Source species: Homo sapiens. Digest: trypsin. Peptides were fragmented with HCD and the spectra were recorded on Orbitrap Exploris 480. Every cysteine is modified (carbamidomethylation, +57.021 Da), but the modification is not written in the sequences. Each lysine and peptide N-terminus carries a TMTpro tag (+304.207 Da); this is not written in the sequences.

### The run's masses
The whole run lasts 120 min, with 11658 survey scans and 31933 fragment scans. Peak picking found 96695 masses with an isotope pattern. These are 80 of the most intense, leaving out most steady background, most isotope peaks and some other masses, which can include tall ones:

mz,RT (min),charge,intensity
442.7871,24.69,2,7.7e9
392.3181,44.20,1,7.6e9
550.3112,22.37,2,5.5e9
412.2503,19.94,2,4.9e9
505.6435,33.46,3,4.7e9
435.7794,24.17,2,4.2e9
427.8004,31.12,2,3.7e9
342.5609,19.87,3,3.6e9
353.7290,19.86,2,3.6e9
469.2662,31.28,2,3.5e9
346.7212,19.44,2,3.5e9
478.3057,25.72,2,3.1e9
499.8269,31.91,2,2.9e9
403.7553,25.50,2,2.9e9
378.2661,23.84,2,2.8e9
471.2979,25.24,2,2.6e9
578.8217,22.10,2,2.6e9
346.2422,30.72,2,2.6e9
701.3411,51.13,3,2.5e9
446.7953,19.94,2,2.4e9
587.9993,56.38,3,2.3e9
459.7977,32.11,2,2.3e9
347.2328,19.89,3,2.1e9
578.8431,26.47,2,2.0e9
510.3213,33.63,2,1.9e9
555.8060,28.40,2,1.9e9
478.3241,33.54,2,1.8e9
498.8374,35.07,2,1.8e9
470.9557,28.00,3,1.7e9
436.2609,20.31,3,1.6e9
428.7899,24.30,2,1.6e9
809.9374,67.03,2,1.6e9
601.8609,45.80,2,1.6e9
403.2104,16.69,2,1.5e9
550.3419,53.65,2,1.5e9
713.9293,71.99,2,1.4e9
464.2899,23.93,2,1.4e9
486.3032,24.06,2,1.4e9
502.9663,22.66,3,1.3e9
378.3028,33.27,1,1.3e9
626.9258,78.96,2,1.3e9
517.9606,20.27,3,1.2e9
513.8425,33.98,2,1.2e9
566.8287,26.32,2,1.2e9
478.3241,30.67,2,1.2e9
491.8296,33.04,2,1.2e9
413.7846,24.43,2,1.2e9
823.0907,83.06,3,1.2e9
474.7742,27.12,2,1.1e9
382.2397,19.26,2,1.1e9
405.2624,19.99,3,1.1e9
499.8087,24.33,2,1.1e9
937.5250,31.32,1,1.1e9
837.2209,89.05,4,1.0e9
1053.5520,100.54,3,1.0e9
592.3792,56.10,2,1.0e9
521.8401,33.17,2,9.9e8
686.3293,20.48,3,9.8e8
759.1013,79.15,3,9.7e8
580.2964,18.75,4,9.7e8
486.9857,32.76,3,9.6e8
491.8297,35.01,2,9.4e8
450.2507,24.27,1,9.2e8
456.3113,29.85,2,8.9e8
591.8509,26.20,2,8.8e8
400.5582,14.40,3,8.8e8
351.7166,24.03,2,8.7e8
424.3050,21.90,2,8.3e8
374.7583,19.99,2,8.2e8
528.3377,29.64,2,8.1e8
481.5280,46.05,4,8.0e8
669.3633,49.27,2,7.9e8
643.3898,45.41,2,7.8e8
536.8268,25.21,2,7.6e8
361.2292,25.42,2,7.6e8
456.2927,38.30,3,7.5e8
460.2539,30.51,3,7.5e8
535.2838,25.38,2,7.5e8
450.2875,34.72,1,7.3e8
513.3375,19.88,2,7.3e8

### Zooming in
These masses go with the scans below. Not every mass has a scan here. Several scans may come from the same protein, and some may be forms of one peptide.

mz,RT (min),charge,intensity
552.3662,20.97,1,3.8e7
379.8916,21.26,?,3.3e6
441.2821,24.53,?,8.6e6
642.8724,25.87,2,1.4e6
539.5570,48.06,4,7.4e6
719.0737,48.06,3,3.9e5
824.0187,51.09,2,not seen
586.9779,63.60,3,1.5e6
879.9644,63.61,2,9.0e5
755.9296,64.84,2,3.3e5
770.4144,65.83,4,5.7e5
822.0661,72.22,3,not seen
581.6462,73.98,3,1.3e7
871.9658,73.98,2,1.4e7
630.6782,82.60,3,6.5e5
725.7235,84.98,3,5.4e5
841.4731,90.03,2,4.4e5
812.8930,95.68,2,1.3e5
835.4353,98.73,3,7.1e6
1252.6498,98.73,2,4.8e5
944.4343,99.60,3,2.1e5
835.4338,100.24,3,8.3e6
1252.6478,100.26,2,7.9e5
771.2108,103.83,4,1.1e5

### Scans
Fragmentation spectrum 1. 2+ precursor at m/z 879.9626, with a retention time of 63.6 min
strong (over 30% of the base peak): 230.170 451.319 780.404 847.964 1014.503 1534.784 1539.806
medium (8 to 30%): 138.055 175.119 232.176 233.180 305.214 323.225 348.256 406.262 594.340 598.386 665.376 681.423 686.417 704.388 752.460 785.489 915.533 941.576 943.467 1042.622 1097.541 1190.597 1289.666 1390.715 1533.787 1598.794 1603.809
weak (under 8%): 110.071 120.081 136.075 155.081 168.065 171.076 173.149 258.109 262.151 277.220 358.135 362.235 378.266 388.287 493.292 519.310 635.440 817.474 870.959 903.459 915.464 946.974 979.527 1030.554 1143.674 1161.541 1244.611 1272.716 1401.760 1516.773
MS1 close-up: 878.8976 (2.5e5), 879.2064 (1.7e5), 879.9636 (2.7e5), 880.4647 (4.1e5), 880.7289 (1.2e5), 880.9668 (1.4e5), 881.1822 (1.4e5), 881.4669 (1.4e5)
Putative peptide: TSTADYAM(+15.99)FK
How sure: almost certain
Ion assignments: 451.32 is y1, 598.39 is y2, 979.53 is y5, 406.26 is b1, 493.29 is b2, 594.34 is b3, 665.38 is b4, 780.40 is b5, 943.47 is b6, 1014.50 is b7, 1161.54 is b8, 681.42 is y3-CH4SO, 752.46 is y4-CH4SO, 1030.55 is y6-CH4SO, 1289.67 is y9-CH4SO, 1097.54 is b8-CH4SO, 1244.61 is b9-CH4SO, 378.27 is a1, 847.96 is precursor-CH4SO++, 870.96 is precursor-H2O++, 120.08 is imm. F, 136.08 is imm. Y, 305.21 is cleaved tag

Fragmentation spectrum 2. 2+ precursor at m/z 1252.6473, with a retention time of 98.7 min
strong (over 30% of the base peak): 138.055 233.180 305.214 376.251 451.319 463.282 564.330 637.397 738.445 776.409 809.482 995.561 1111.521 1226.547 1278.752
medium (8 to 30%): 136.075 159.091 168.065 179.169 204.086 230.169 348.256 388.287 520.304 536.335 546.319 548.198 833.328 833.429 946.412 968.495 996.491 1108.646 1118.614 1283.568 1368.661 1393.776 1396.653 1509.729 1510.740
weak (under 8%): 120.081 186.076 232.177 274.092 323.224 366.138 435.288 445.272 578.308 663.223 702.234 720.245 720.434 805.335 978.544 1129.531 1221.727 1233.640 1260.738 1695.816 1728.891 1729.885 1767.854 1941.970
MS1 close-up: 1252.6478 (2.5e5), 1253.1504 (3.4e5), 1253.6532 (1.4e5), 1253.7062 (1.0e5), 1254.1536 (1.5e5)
Putative peptide: ASTPN(+0.98)GYDN(+0.98)GIIWATWK
How sure: almost certain
Ion assignments: 451.32 is y1, 637.40 is y2, 738.45 is y3, 809.48 is y4, 995.56 is y5, 1108.65 is y6, 1221.73 is y7, 1278.75 is y8, 1393.78 is y9, 1728.89 is y12, 376.25 is b1, 463.28 is b2, 564.33 is b3, 776.41 is b5, 833.43 is b6, 996.49 is b7, 1111.52 is b8, 1226.55 is b9, 1283.57 is b10, 1396.65 is b11, 1509.73 is b12, 1695.82 is b13, 720.43 is y3-H2O, 1260.74 is y8-H2O, 445.27 is b2-H2O, 546.32 is b3-H2O, 348.26 is a1, 435.29 is a2, 536.34 is a3, 968.50 is a7, 1368.66 is a11, 548.20 is int(PN(+0.98)GYD), 663.22 is int(PN(+0.98)GYDN(+0.98)), 136.08 is imm. Y, 159.09 is imm. W, 305.21 is cleaved tag, 1510.74 is b12 iso1, 1729.89 is y12 iso1

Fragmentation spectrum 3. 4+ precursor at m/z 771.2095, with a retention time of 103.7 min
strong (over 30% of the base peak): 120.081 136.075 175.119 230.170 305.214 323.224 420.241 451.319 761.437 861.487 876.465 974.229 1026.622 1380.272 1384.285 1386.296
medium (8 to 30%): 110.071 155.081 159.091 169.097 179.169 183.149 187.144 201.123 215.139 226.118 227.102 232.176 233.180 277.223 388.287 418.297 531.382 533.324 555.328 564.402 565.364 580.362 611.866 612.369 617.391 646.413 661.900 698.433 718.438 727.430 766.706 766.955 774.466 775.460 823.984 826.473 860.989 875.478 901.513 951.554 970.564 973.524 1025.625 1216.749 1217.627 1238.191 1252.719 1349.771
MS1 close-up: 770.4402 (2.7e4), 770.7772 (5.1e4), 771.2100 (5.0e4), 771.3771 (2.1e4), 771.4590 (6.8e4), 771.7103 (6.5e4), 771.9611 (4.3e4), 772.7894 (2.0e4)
Putative peptide: unknown

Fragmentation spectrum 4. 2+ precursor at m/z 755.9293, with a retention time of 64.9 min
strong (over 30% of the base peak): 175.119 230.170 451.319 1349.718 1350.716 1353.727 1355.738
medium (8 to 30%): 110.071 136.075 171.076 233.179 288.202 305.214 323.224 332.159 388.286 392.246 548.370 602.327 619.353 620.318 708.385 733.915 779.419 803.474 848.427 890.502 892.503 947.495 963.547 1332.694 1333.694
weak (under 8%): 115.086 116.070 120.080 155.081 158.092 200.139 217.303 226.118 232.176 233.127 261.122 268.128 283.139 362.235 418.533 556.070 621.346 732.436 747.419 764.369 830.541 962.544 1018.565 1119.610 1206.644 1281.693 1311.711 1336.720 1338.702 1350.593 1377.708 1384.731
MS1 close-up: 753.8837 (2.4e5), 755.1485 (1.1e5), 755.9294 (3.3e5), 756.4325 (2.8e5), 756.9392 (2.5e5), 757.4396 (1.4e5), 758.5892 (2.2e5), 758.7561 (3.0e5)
Putative peptide: STQSAIPYALR
How sure: almost certain
Ion assignments: 175.12 is y1, 288.20 is y2, 619.35 is y5, 732.44 is y6, 803.47 is y7, 890.50 is y8, 1018.57 is y9, 1119.61 is y10, 392.25 is b1, 621.35 is b3, 708.39 is b4, 779.42 is b5, 892.50 is b6, 158.09 is y1-NH3, 602.33 is y5-NH3, 747.42 is precursor-NH3++, 332.16 is int(PYA), 136.08 is imm. Y, 305.21 is cleaved tag

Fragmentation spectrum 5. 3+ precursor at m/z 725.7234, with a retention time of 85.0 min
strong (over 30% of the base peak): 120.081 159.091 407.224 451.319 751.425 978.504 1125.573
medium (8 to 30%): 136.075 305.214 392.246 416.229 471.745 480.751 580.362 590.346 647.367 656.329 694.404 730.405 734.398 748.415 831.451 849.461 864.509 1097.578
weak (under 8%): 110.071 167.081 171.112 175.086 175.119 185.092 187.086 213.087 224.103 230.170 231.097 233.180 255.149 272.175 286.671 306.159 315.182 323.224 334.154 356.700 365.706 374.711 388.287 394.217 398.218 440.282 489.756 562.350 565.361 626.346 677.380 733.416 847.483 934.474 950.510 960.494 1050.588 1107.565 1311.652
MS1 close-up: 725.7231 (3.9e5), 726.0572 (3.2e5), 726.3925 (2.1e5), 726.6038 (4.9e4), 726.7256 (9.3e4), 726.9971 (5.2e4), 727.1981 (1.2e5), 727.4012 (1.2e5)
Putative peptide: SPTGTTEFWLGNEK
How sure: almost certain
Ion assignments: 451.32 is y1, 580.36 is y2, 694.40 is y3, 751.43 is y4, 864.51 is y5, 1050.59 is y6, 392.25 is b1, 590.35 is b3, 647.37 is b4, 748.42 is b5, 849.46 is b6, 978.50 is b7, 1125.57 is b8, 1311.65 is b9, 677.38 is y3-NH3, 733.42 is y4-H2O, 734.40 is y4-NH3, 847.48 is y5-NH3, 730.41 is b5-H2O, 831.45 is b6-H2O, 960.49 is b7-H2O, 1107.57 is b8-H2O, 562.35 is a3, 950.51 is a7, 1097.58 is a8, 171.11 is int(LG), 213.09 is int(TE-H2O), 231.10 is int(TE), 306.16 is int(FW-CO), 334.15 is int(FW), 120.08 is imm. F, 159.09 is imm. W, 305.21 is cleaved tag

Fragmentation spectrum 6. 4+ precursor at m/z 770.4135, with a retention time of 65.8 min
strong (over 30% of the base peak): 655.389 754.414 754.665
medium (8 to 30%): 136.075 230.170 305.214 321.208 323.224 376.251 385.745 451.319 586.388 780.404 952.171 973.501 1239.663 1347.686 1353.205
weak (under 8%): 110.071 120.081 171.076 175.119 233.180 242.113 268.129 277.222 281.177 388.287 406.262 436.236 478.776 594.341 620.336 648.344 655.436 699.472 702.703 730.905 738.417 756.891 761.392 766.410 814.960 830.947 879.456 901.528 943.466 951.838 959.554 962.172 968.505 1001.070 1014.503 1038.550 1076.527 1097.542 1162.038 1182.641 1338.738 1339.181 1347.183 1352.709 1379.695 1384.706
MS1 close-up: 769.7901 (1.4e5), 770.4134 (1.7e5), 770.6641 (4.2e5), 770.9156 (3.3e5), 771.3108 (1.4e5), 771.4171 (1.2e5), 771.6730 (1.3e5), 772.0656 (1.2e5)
Against scan 1, this peptide measures about 1319.71 Da heavier. Shared peaks include that scan's b1, b3, b5, b6 and b7.
Putative peptide: TSTADYAM(+15.99)FKVGPEADKYR
How sure: almost certain
Ion assignments: 175.12 is y1, 385.75 is y3++, 478.78 is y5++, 1182.64 is y7, 1239.66 is y8, 620.34 is y8++, 1338.74 is y9, 959.55 is y11++, 406.26 is b1, 594.34 is b3, 780.40 is b5, 943.47 is b6, 1014.50 is b7, 1097.54 is b8-CH4SO, 754.41 is precursor-CH4SO++++, 120.08 is imm. F, 136.08 is imm. Y, 305.21 is cleaved tag, 754.67 is precursor-CH4SO++++ iso1

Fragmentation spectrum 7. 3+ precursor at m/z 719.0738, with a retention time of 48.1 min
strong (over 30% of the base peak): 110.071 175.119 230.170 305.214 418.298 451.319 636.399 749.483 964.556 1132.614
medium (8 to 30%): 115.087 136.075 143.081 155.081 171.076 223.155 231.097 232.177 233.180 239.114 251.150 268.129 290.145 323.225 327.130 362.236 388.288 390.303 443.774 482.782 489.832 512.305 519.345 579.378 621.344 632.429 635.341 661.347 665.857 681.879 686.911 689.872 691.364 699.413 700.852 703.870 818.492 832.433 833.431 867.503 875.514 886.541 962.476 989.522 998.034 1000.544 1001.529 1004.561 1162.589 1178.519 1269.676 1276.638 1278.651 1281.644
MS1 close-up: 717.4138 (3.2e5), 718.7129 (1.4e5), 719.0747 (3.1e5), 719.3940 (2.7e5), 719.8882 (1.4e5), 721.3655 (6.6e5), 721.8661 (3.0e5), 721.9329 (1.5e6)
Putative peptide: LTIGEGQ(+0.98)QHHLGGAK
How sure: highly likely
Competing matches: LTIGEGQQ(+0.98)HHLGGAK [less likely]
The peaks do not settle the modification site.
Ion assignments (top candidate): 451.32 is y1, 579.38 is y3, 636.40 is y4, 749.48 is y5, 886.54 is y6, 443.77 is y6++, 512.31 is y7++, 418.30 is b1, 519.35 is b2, 632.43 is b3, 818.49 is b5, 875.51 is b6, 1004.56 is b7, 1132.61 is b8, 1269.68 is b9, 635.34 is b9++, 703.87 is b10++, 390.30 is a1, 223.16 is int(HL-CO), 251.15 is int(HL), 110.07 is imm. H, 305.21 is cleaved tag

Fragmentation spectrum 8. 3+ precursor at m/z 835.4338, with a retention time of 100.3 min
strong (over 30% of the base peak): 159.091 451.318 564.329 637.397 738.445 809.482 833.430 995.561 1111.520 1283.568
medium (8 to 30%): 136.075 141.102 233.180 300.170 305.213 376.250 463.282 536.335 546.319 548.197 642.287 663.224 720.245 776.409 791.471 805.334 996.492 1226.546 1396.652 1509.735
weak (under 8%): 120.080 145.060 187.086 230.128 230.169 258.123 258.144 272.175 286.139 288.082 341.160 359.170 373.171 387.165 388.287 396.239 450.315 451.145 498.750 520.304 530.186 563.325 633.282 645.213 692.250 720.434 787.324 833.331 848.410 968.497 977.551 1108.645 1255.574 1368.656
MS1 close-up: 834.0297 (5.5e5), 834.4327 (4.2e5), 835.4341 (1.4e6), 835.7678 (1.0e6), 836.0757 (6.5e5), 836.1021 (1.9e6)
Same neutral mass as scan 2, at another charge, but 2 min later. Recurring here: that scan's b11, b12, y1, y2, y3, y4, y5 and y6.
Putative peptide: ASTPN(+0.98)GYDN(+0.98)GIIWATWK
How sure: almost certain
Ion assignments: 451.32 is y1, 637.40 is y2, 738.45 is y3, 809.48 is y4, 995.56 is y5, 1108.65 is y6, 376.25 is b1, 463.28 is b2, 564.33 is b3, 776.41 is b5, 833.43 is b6, 996.49 is b7, 1111.52 is b8, 1226.55 is b9, 1283.57 is b10, 1396.65 is b11, 1509.74 is b12, 720.43 is y3-H2O, 791.47 is y4-H2O, 396.24 is y4-H2O++, 977.55 is y5-H2O, 546.32 is b3-H2O, 536.34 is a3, 968.50 is a7, 1255.57 is a10, 1368.66 is a11, 230.13 is int(WA-CO), 258.12 is int(WA), 272.18 is int(IW-CO), 286.14 is int(STP), 288.08 is int(DN(+0.98)G), 300.17 is int(IW), 341.16 is int(WAT-H2O), 359.17 is int(WAT), 451.15 is int(N(+0.98)GYD), 548.20 is int(PN(+0.98)GYD), 663.22 is int(PN(+0.98)GYDN(+0.98)), 136.08 is imm. Y, 159.09 is imm. W, 305.21 is cleaved tag

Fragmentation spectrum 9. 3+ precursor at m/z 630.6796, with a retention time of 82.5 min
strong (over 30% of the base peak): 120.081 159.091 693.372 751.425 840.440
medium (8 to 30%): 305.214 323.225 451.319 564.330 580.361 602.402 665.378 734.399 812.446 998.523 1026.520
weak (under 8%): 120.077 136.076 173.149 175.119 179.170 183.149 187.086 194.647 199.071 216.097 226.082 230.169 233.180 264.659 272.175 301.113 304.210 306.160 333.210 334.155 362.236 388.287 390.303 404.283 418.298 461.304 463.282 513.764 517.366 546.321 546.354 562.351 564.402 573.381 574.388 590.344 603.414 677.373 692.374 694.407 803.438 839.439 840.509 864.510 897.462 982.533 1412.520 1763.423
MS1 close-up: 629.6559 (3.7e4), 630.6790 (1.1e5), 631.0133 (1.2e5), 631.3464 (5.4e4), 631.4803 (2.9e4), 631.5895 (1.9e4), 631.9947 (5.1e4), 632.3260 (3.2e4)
Compared with scan 5, the neutral mass is about 285.13 Da lighter. Recurring here: scan 5's y1, y2, y3, y4 and y5. Shifted by that mass: scan 5's b4 to 362.24 (b1 here), b5 to 463.28 (b2 here), b6 to 564.33 (b3 here), b7 to 693.37 (b4 here), b8 to 840.44 (b5 here).
Putative peptide: GTTEFWLGNEK
How sure: almost certain
Ion assignments: 451.32 is y1, 580.36 is y2, 694.41 is y3, 751.43 is y4, 864.51 is y5, 362.24 is b1, 463.28 is b2, 564.33 is b3, 693.37 is b4, 840.44 is b5, 1026.52 is b6, 562.35 is y2-H2O, 677.37 is y3-NH3, 734.40 is y4-NH3, 546.32 is b3-H2O, 665.38 is a4, 812.45 is a5, 998.52 is a6, 301.11 is int(GNE), 306.16 is int(FW-CO), 334.16 is int(FW), 120.08 is imm. F, 159.09 is imm. W, 305.21 is cleaved tag

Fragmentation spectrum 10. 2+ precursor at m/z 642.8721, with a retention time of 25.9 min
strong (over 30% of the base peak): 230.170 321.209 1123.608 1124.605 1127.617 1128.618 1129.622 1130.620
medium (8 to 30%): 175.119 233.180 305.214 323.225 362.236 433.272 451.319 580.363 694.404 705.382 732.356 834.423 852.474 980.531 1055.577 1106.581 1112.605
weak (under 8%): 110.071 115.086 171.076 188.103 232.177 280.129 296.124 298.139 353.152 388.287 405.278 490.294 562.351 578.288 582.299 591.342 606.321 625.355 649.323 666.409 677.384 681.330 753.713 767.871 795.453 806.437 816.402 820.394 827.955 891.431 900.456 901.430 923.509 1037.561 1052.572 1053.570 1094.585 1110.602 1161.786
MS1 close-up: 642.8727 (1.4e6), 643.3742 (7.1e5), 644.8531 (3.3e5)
Putative peptide: GAGTNEK
How sure: almost certain
Ion assignments: 451.32 is y1, 580.36 is y2, 694.40 is y3, 795.45 is y4, 852.47 is y5, 923.51 is y6, 362.24 is b1, 433.27 is b2, 490.29 is b3, 591.34 is b4, 705.38 is b5, 834.42 is b6, 562.35 is y2-H2O, 677.38 is y3-NH3, 405.28 is a2, 806.44 is a6, 305.21 is cleaved tag

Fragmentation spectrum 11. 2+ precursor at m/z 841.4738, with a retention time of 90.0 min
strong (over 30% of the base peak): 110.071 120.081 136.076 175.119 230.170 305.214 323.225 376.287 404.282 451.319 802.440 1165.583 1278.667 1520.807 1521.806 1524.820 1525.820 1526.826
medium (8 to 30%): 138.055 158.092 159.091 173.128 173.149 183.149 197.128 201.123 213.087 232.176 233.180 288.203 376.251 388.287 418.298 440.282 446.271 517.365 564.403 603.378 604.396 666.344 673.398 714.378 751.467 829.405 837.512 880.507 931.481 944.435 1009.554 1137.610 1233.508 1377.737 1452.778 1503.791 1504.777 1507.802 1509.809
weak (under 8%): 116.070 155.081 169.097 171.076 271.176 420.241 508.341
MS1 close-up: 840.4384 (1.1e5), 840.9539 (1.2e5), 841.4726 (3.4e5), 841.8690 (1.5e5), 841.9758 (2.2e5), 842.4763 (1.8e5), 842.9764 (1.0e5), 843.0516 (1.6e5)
Putative peptide: VISFEEQVASIR
How sure: almost certain
Ion assignments: 175.12 is y1, 288.20 is y2, 446.27 is y4, 673.40 is y6, 802.44 is y7, 931.48 is y8, 1165.58 is y10, 1278.67 is y11, 404.28 is b1, 517.37 is b2, 604.40 is b3, 751.47 is b4, 880.51 is b5, 1009.55 is b6, 1137.61 is b7, 158.09 is y1-NH3, 271.18 is y2-NH3, 376.29 is a1, 120.08 is imm. F, 305.21 is cleaved tag

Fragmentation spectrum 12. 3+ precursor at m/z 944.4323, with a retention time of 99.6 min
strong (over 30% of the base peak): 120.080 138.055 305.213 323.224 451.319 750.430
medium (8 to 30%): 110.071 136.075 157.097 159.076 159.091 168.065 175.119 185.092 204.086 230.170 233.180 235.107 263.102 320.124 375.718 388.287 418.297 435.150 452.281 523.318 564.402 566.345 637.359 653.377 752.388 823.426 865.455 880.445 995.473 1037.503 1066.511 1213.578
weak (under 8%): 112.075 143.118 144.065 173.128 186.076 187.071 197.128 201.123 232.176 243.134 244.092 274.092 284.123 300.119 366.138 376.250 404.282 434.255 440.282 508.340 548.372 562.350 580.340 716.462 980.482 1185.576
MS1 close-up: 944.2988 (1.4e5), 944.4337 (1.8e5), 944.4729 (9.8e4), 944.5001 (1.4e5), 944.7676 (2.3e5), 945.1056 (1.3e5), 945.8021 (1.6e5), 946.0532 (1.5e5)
Putative peptide: FAGGDAGDAFDGFDFGDDPSDK
How sure: almost certain
Ion assignments: 451.32 is y1, 566.35 is y2, 653.38 is y3, 750.43 is y4, 375.72 is y4++, 865.46 is y5, 980.48 is y6, 1037.50 is y7, 452.28 is b1, 523.32 is b2, 580.34 is b3, 637.36 is b4, 752.39 is b5, 823.43 is b6, 880.45 is b7, 995.47 is b8, 1066.51 is b9, 1213.58 is b10, 1185.58 is a10, 157.10 is int(PS-CO), 159.08 is int(DA-CO), 185.09 is int(PS), 187.07 is int(DA), 235.11 is int(FD-CO), 244.09 is int(GDA), 263.10 is int(FD), 300.12 is int(DPS), 320.12 is int(FDG), 435.15 is int(DGFD), 120.08 is imm. F, 305.21 is cleaved tag

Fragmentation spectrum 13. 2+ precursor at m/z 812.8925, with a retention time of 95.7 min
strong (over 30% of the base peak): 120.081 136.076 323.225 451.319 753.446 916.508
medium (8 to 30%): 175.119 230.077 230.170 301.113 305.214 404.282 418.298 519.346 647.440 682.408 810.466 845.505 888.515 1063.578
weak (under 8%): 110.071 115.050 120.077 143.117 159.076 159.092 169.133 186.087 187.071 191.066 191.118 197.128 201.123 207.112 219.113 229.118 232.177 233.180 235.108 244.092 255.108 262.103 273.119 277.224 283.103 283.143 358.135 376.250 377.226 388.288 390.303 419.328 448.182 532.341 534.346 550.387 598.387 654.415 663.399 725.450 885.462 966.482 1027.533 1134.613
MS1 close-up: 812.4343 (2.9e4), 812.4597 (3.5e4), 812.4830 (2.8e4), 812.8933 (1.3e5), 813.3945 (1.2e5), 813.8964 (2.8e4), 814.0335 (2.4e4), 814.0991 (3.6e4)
Putative peptide: LTYAYFAGGDAGD
How sure: almost certain
Ion assignments: 191.07 is y2, 262.10 is y3, 418.30 is b1, 519.35 is b2, 682.41 is b3, 753.45 is b4, 916.51 is b5, 1063.58 is b6, 1134.61 is b7, 244.09 is y3-H2O, 390.30 is a1, 654.42 is a3, 725.45 is a4, 888.52 is a5, 115.05 is int(GG), 159.08 is int(DA-CO), 186.09 is int(AGG), 187.07 is int(DA), 191.12 is int(FA-CO), 207.11 is int(YA-CO), 219.11 is int(FA), 230.08 is int(GGD), 235.11 is int(YA), 301.11 is int(AGGD), 120.08 is imm. F, 136.08 is imm. Y, 305.21 is cleaved tag

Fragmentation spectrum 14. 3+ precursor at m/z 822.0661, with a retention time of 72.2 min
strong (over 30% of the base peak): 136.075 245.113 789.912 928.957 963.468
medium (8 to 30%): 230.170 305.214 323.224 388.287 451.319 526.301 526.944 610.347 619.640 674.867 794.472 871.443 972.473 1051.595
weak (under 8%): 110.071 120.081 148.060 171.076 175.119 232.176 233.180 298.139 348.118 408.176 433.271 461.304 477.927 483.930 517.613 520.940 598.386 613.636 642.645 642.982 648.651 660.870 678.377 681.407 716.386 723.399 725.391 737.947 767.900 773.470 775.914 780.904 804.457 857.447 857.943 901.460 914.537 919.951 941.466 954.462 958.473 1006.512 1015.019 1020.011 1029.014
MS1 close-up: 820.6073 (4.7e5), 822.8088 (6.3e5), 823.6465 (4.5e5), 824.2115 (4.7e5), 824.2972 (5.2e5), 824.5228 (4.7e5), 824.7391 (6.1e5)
Putative peptide: QVRPEHPAETEYDSLYPE
How sure: almost certain
Ion assignments: 148.06 is y1, 245.11 is y2, 408.18 is y3, 433.27 is b1, 914.54 is b5, 1051.60 is b6, 526.30 is b6++, 610.35 is b8++, 674.87 is b9++, 725.39 is b10++, 789.91 is b11++, 871.44 is b12++, 928.96 is b13++, 972.47 is b14++, 1029.01 is b15++, 716.39 is b10-H2O++, 780.90 is b11-H2O++, 919.95 is b13-H2O++, 963.47 is b14-H2O++, 1020.01 is b15-H2O++, 298.14 is int(PAE), 110.07 is imm. H, 136.08 is imm. Y, 305.21 is cleaved tag

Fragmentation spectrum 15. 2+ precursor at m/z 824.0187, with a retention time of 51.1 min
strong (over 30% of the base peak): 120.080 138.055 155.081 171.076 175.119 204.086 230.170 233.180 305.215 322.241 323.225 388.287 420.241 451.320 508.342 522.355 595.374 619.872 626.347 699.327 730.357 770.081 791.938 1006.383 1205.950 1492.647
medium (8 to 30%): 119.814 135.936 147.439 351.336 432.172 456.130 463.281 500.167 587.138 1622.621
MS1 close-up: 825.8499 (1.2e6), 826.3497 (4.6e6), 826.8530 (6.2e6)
Putative peptide: unassigned

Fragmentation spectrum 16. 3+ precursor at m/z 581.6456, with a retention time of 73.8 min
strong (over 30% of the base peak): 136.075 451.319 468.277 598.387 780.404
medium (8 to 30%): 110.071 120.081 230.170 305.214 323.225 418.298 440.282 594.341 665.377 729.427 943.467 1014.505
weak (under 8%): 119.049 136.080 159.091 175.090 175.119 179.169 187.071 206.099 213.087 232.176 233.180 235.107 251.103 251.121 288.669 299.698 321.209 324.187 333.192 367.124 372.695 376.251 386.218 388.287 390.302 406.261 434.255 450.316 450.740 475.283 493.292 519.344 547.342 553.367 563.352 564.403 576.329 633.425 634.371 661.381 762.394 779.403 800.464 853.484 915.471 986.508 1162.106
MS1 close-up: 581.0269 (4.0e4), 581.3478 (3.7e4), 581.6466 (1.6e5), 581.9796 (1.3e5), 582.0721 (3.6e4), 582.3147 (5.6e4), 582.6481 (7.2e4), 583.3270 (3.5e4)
Compared with scan 1, the neutral mass is about 16.00 Da lighter. The peaks in common include scan 1's b2, b3, b4, b5, b6, b7, y1 and y2.
Putative peptide: TSTADYAMFK
How sure: almost certain
Ion assignments: 451.32 is y1, 598.39 is y2, 299.70 is y2++, 729.43 is y3, 800.46 is y4, 406.26 is b1, 493.29 is b2, 594.34 is b3, 665.38 is b4, 780.40 is b5, 943.47 is b6, 1014.51 is b7, 475.28 is b2-H2O, 576.33 is b3-H2O, 762.39 is b5-H2O, 915.47 is a6, 986.51 is a7, 187.07 is int(AD), 235.11 is int(YA), 120.08 is imm. F, 136.08 is imm. Y, 305.21 is cleaved tag

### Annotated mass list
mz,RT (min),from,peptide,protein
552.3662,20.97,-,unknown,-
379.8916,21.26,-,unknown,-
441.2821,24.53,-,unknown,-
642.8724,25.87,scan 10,GAGTNEK,ANXA5
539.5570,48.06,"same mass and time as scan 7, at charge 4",LTIGEGQ(+0.98)QHHLGGAK (site uncertain),FGG
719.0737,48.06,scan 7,LTIGEGQ(+0.98)QHHLGGAK (site uncertain),FGG
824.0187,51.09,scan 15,unknown,-
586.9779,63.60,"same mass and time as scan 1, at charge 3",TSTADYAM(+15.99)FK,FGG
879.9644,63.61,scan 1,TSTADYAM(+15.99)FK,FGG
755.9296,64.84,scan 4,STQSAIPYALR,FGG
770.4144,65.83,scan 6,TSTADYAM(+15.99)FKVGPEADKYR,FGG
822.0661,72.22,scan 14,QVRPEHPAETEYDSLYPE,FGG
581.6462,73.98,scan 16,TSTADYAMFK,FGG
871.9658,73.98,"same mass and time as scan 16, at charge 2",TSTADYAMFK,FGG
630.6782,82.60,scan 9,GTTEFWLGNEK,FGG
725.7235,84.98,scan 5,SPTGTTEFWLGNEK,FGG
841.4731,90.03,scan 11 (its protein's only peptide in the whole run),VISFEEQVASIR,COPS4 (rests on one peptide)
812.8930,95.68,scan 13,LTYAYFAGGDAGD,FGG
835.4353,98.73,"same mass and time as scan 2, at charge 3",ASTPN(+0.98)GYDN(+0.98)GIIWATWK,FGG
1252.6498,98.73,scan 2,ASTPN(+0.98)GYDN(+0.98)GIIWATWK,FGG
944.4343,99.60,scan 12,FAGGDAGDAFDGFDFGDDPSDK,FGG
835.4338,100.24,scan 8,ASTPN(+0.98)GYDN(+0.98)GIIWATWK,FGG
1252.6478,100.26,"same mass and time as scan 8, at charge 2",ASTPN(+0.98)GYDN(+0.98)GIIWATWK,FGG
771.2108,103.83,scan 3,unknown,-

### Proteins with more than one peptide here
- Scans 1, 2, 4, 5, 6, 7, 8, 9, 12, 13, 14 and 16: 10 peptides of Fibrinogen gamma chain (FGG, P02679). These scans cover residues 245-258, 263-273, 283-328, 383-399 and 418-450 of its 453 residues.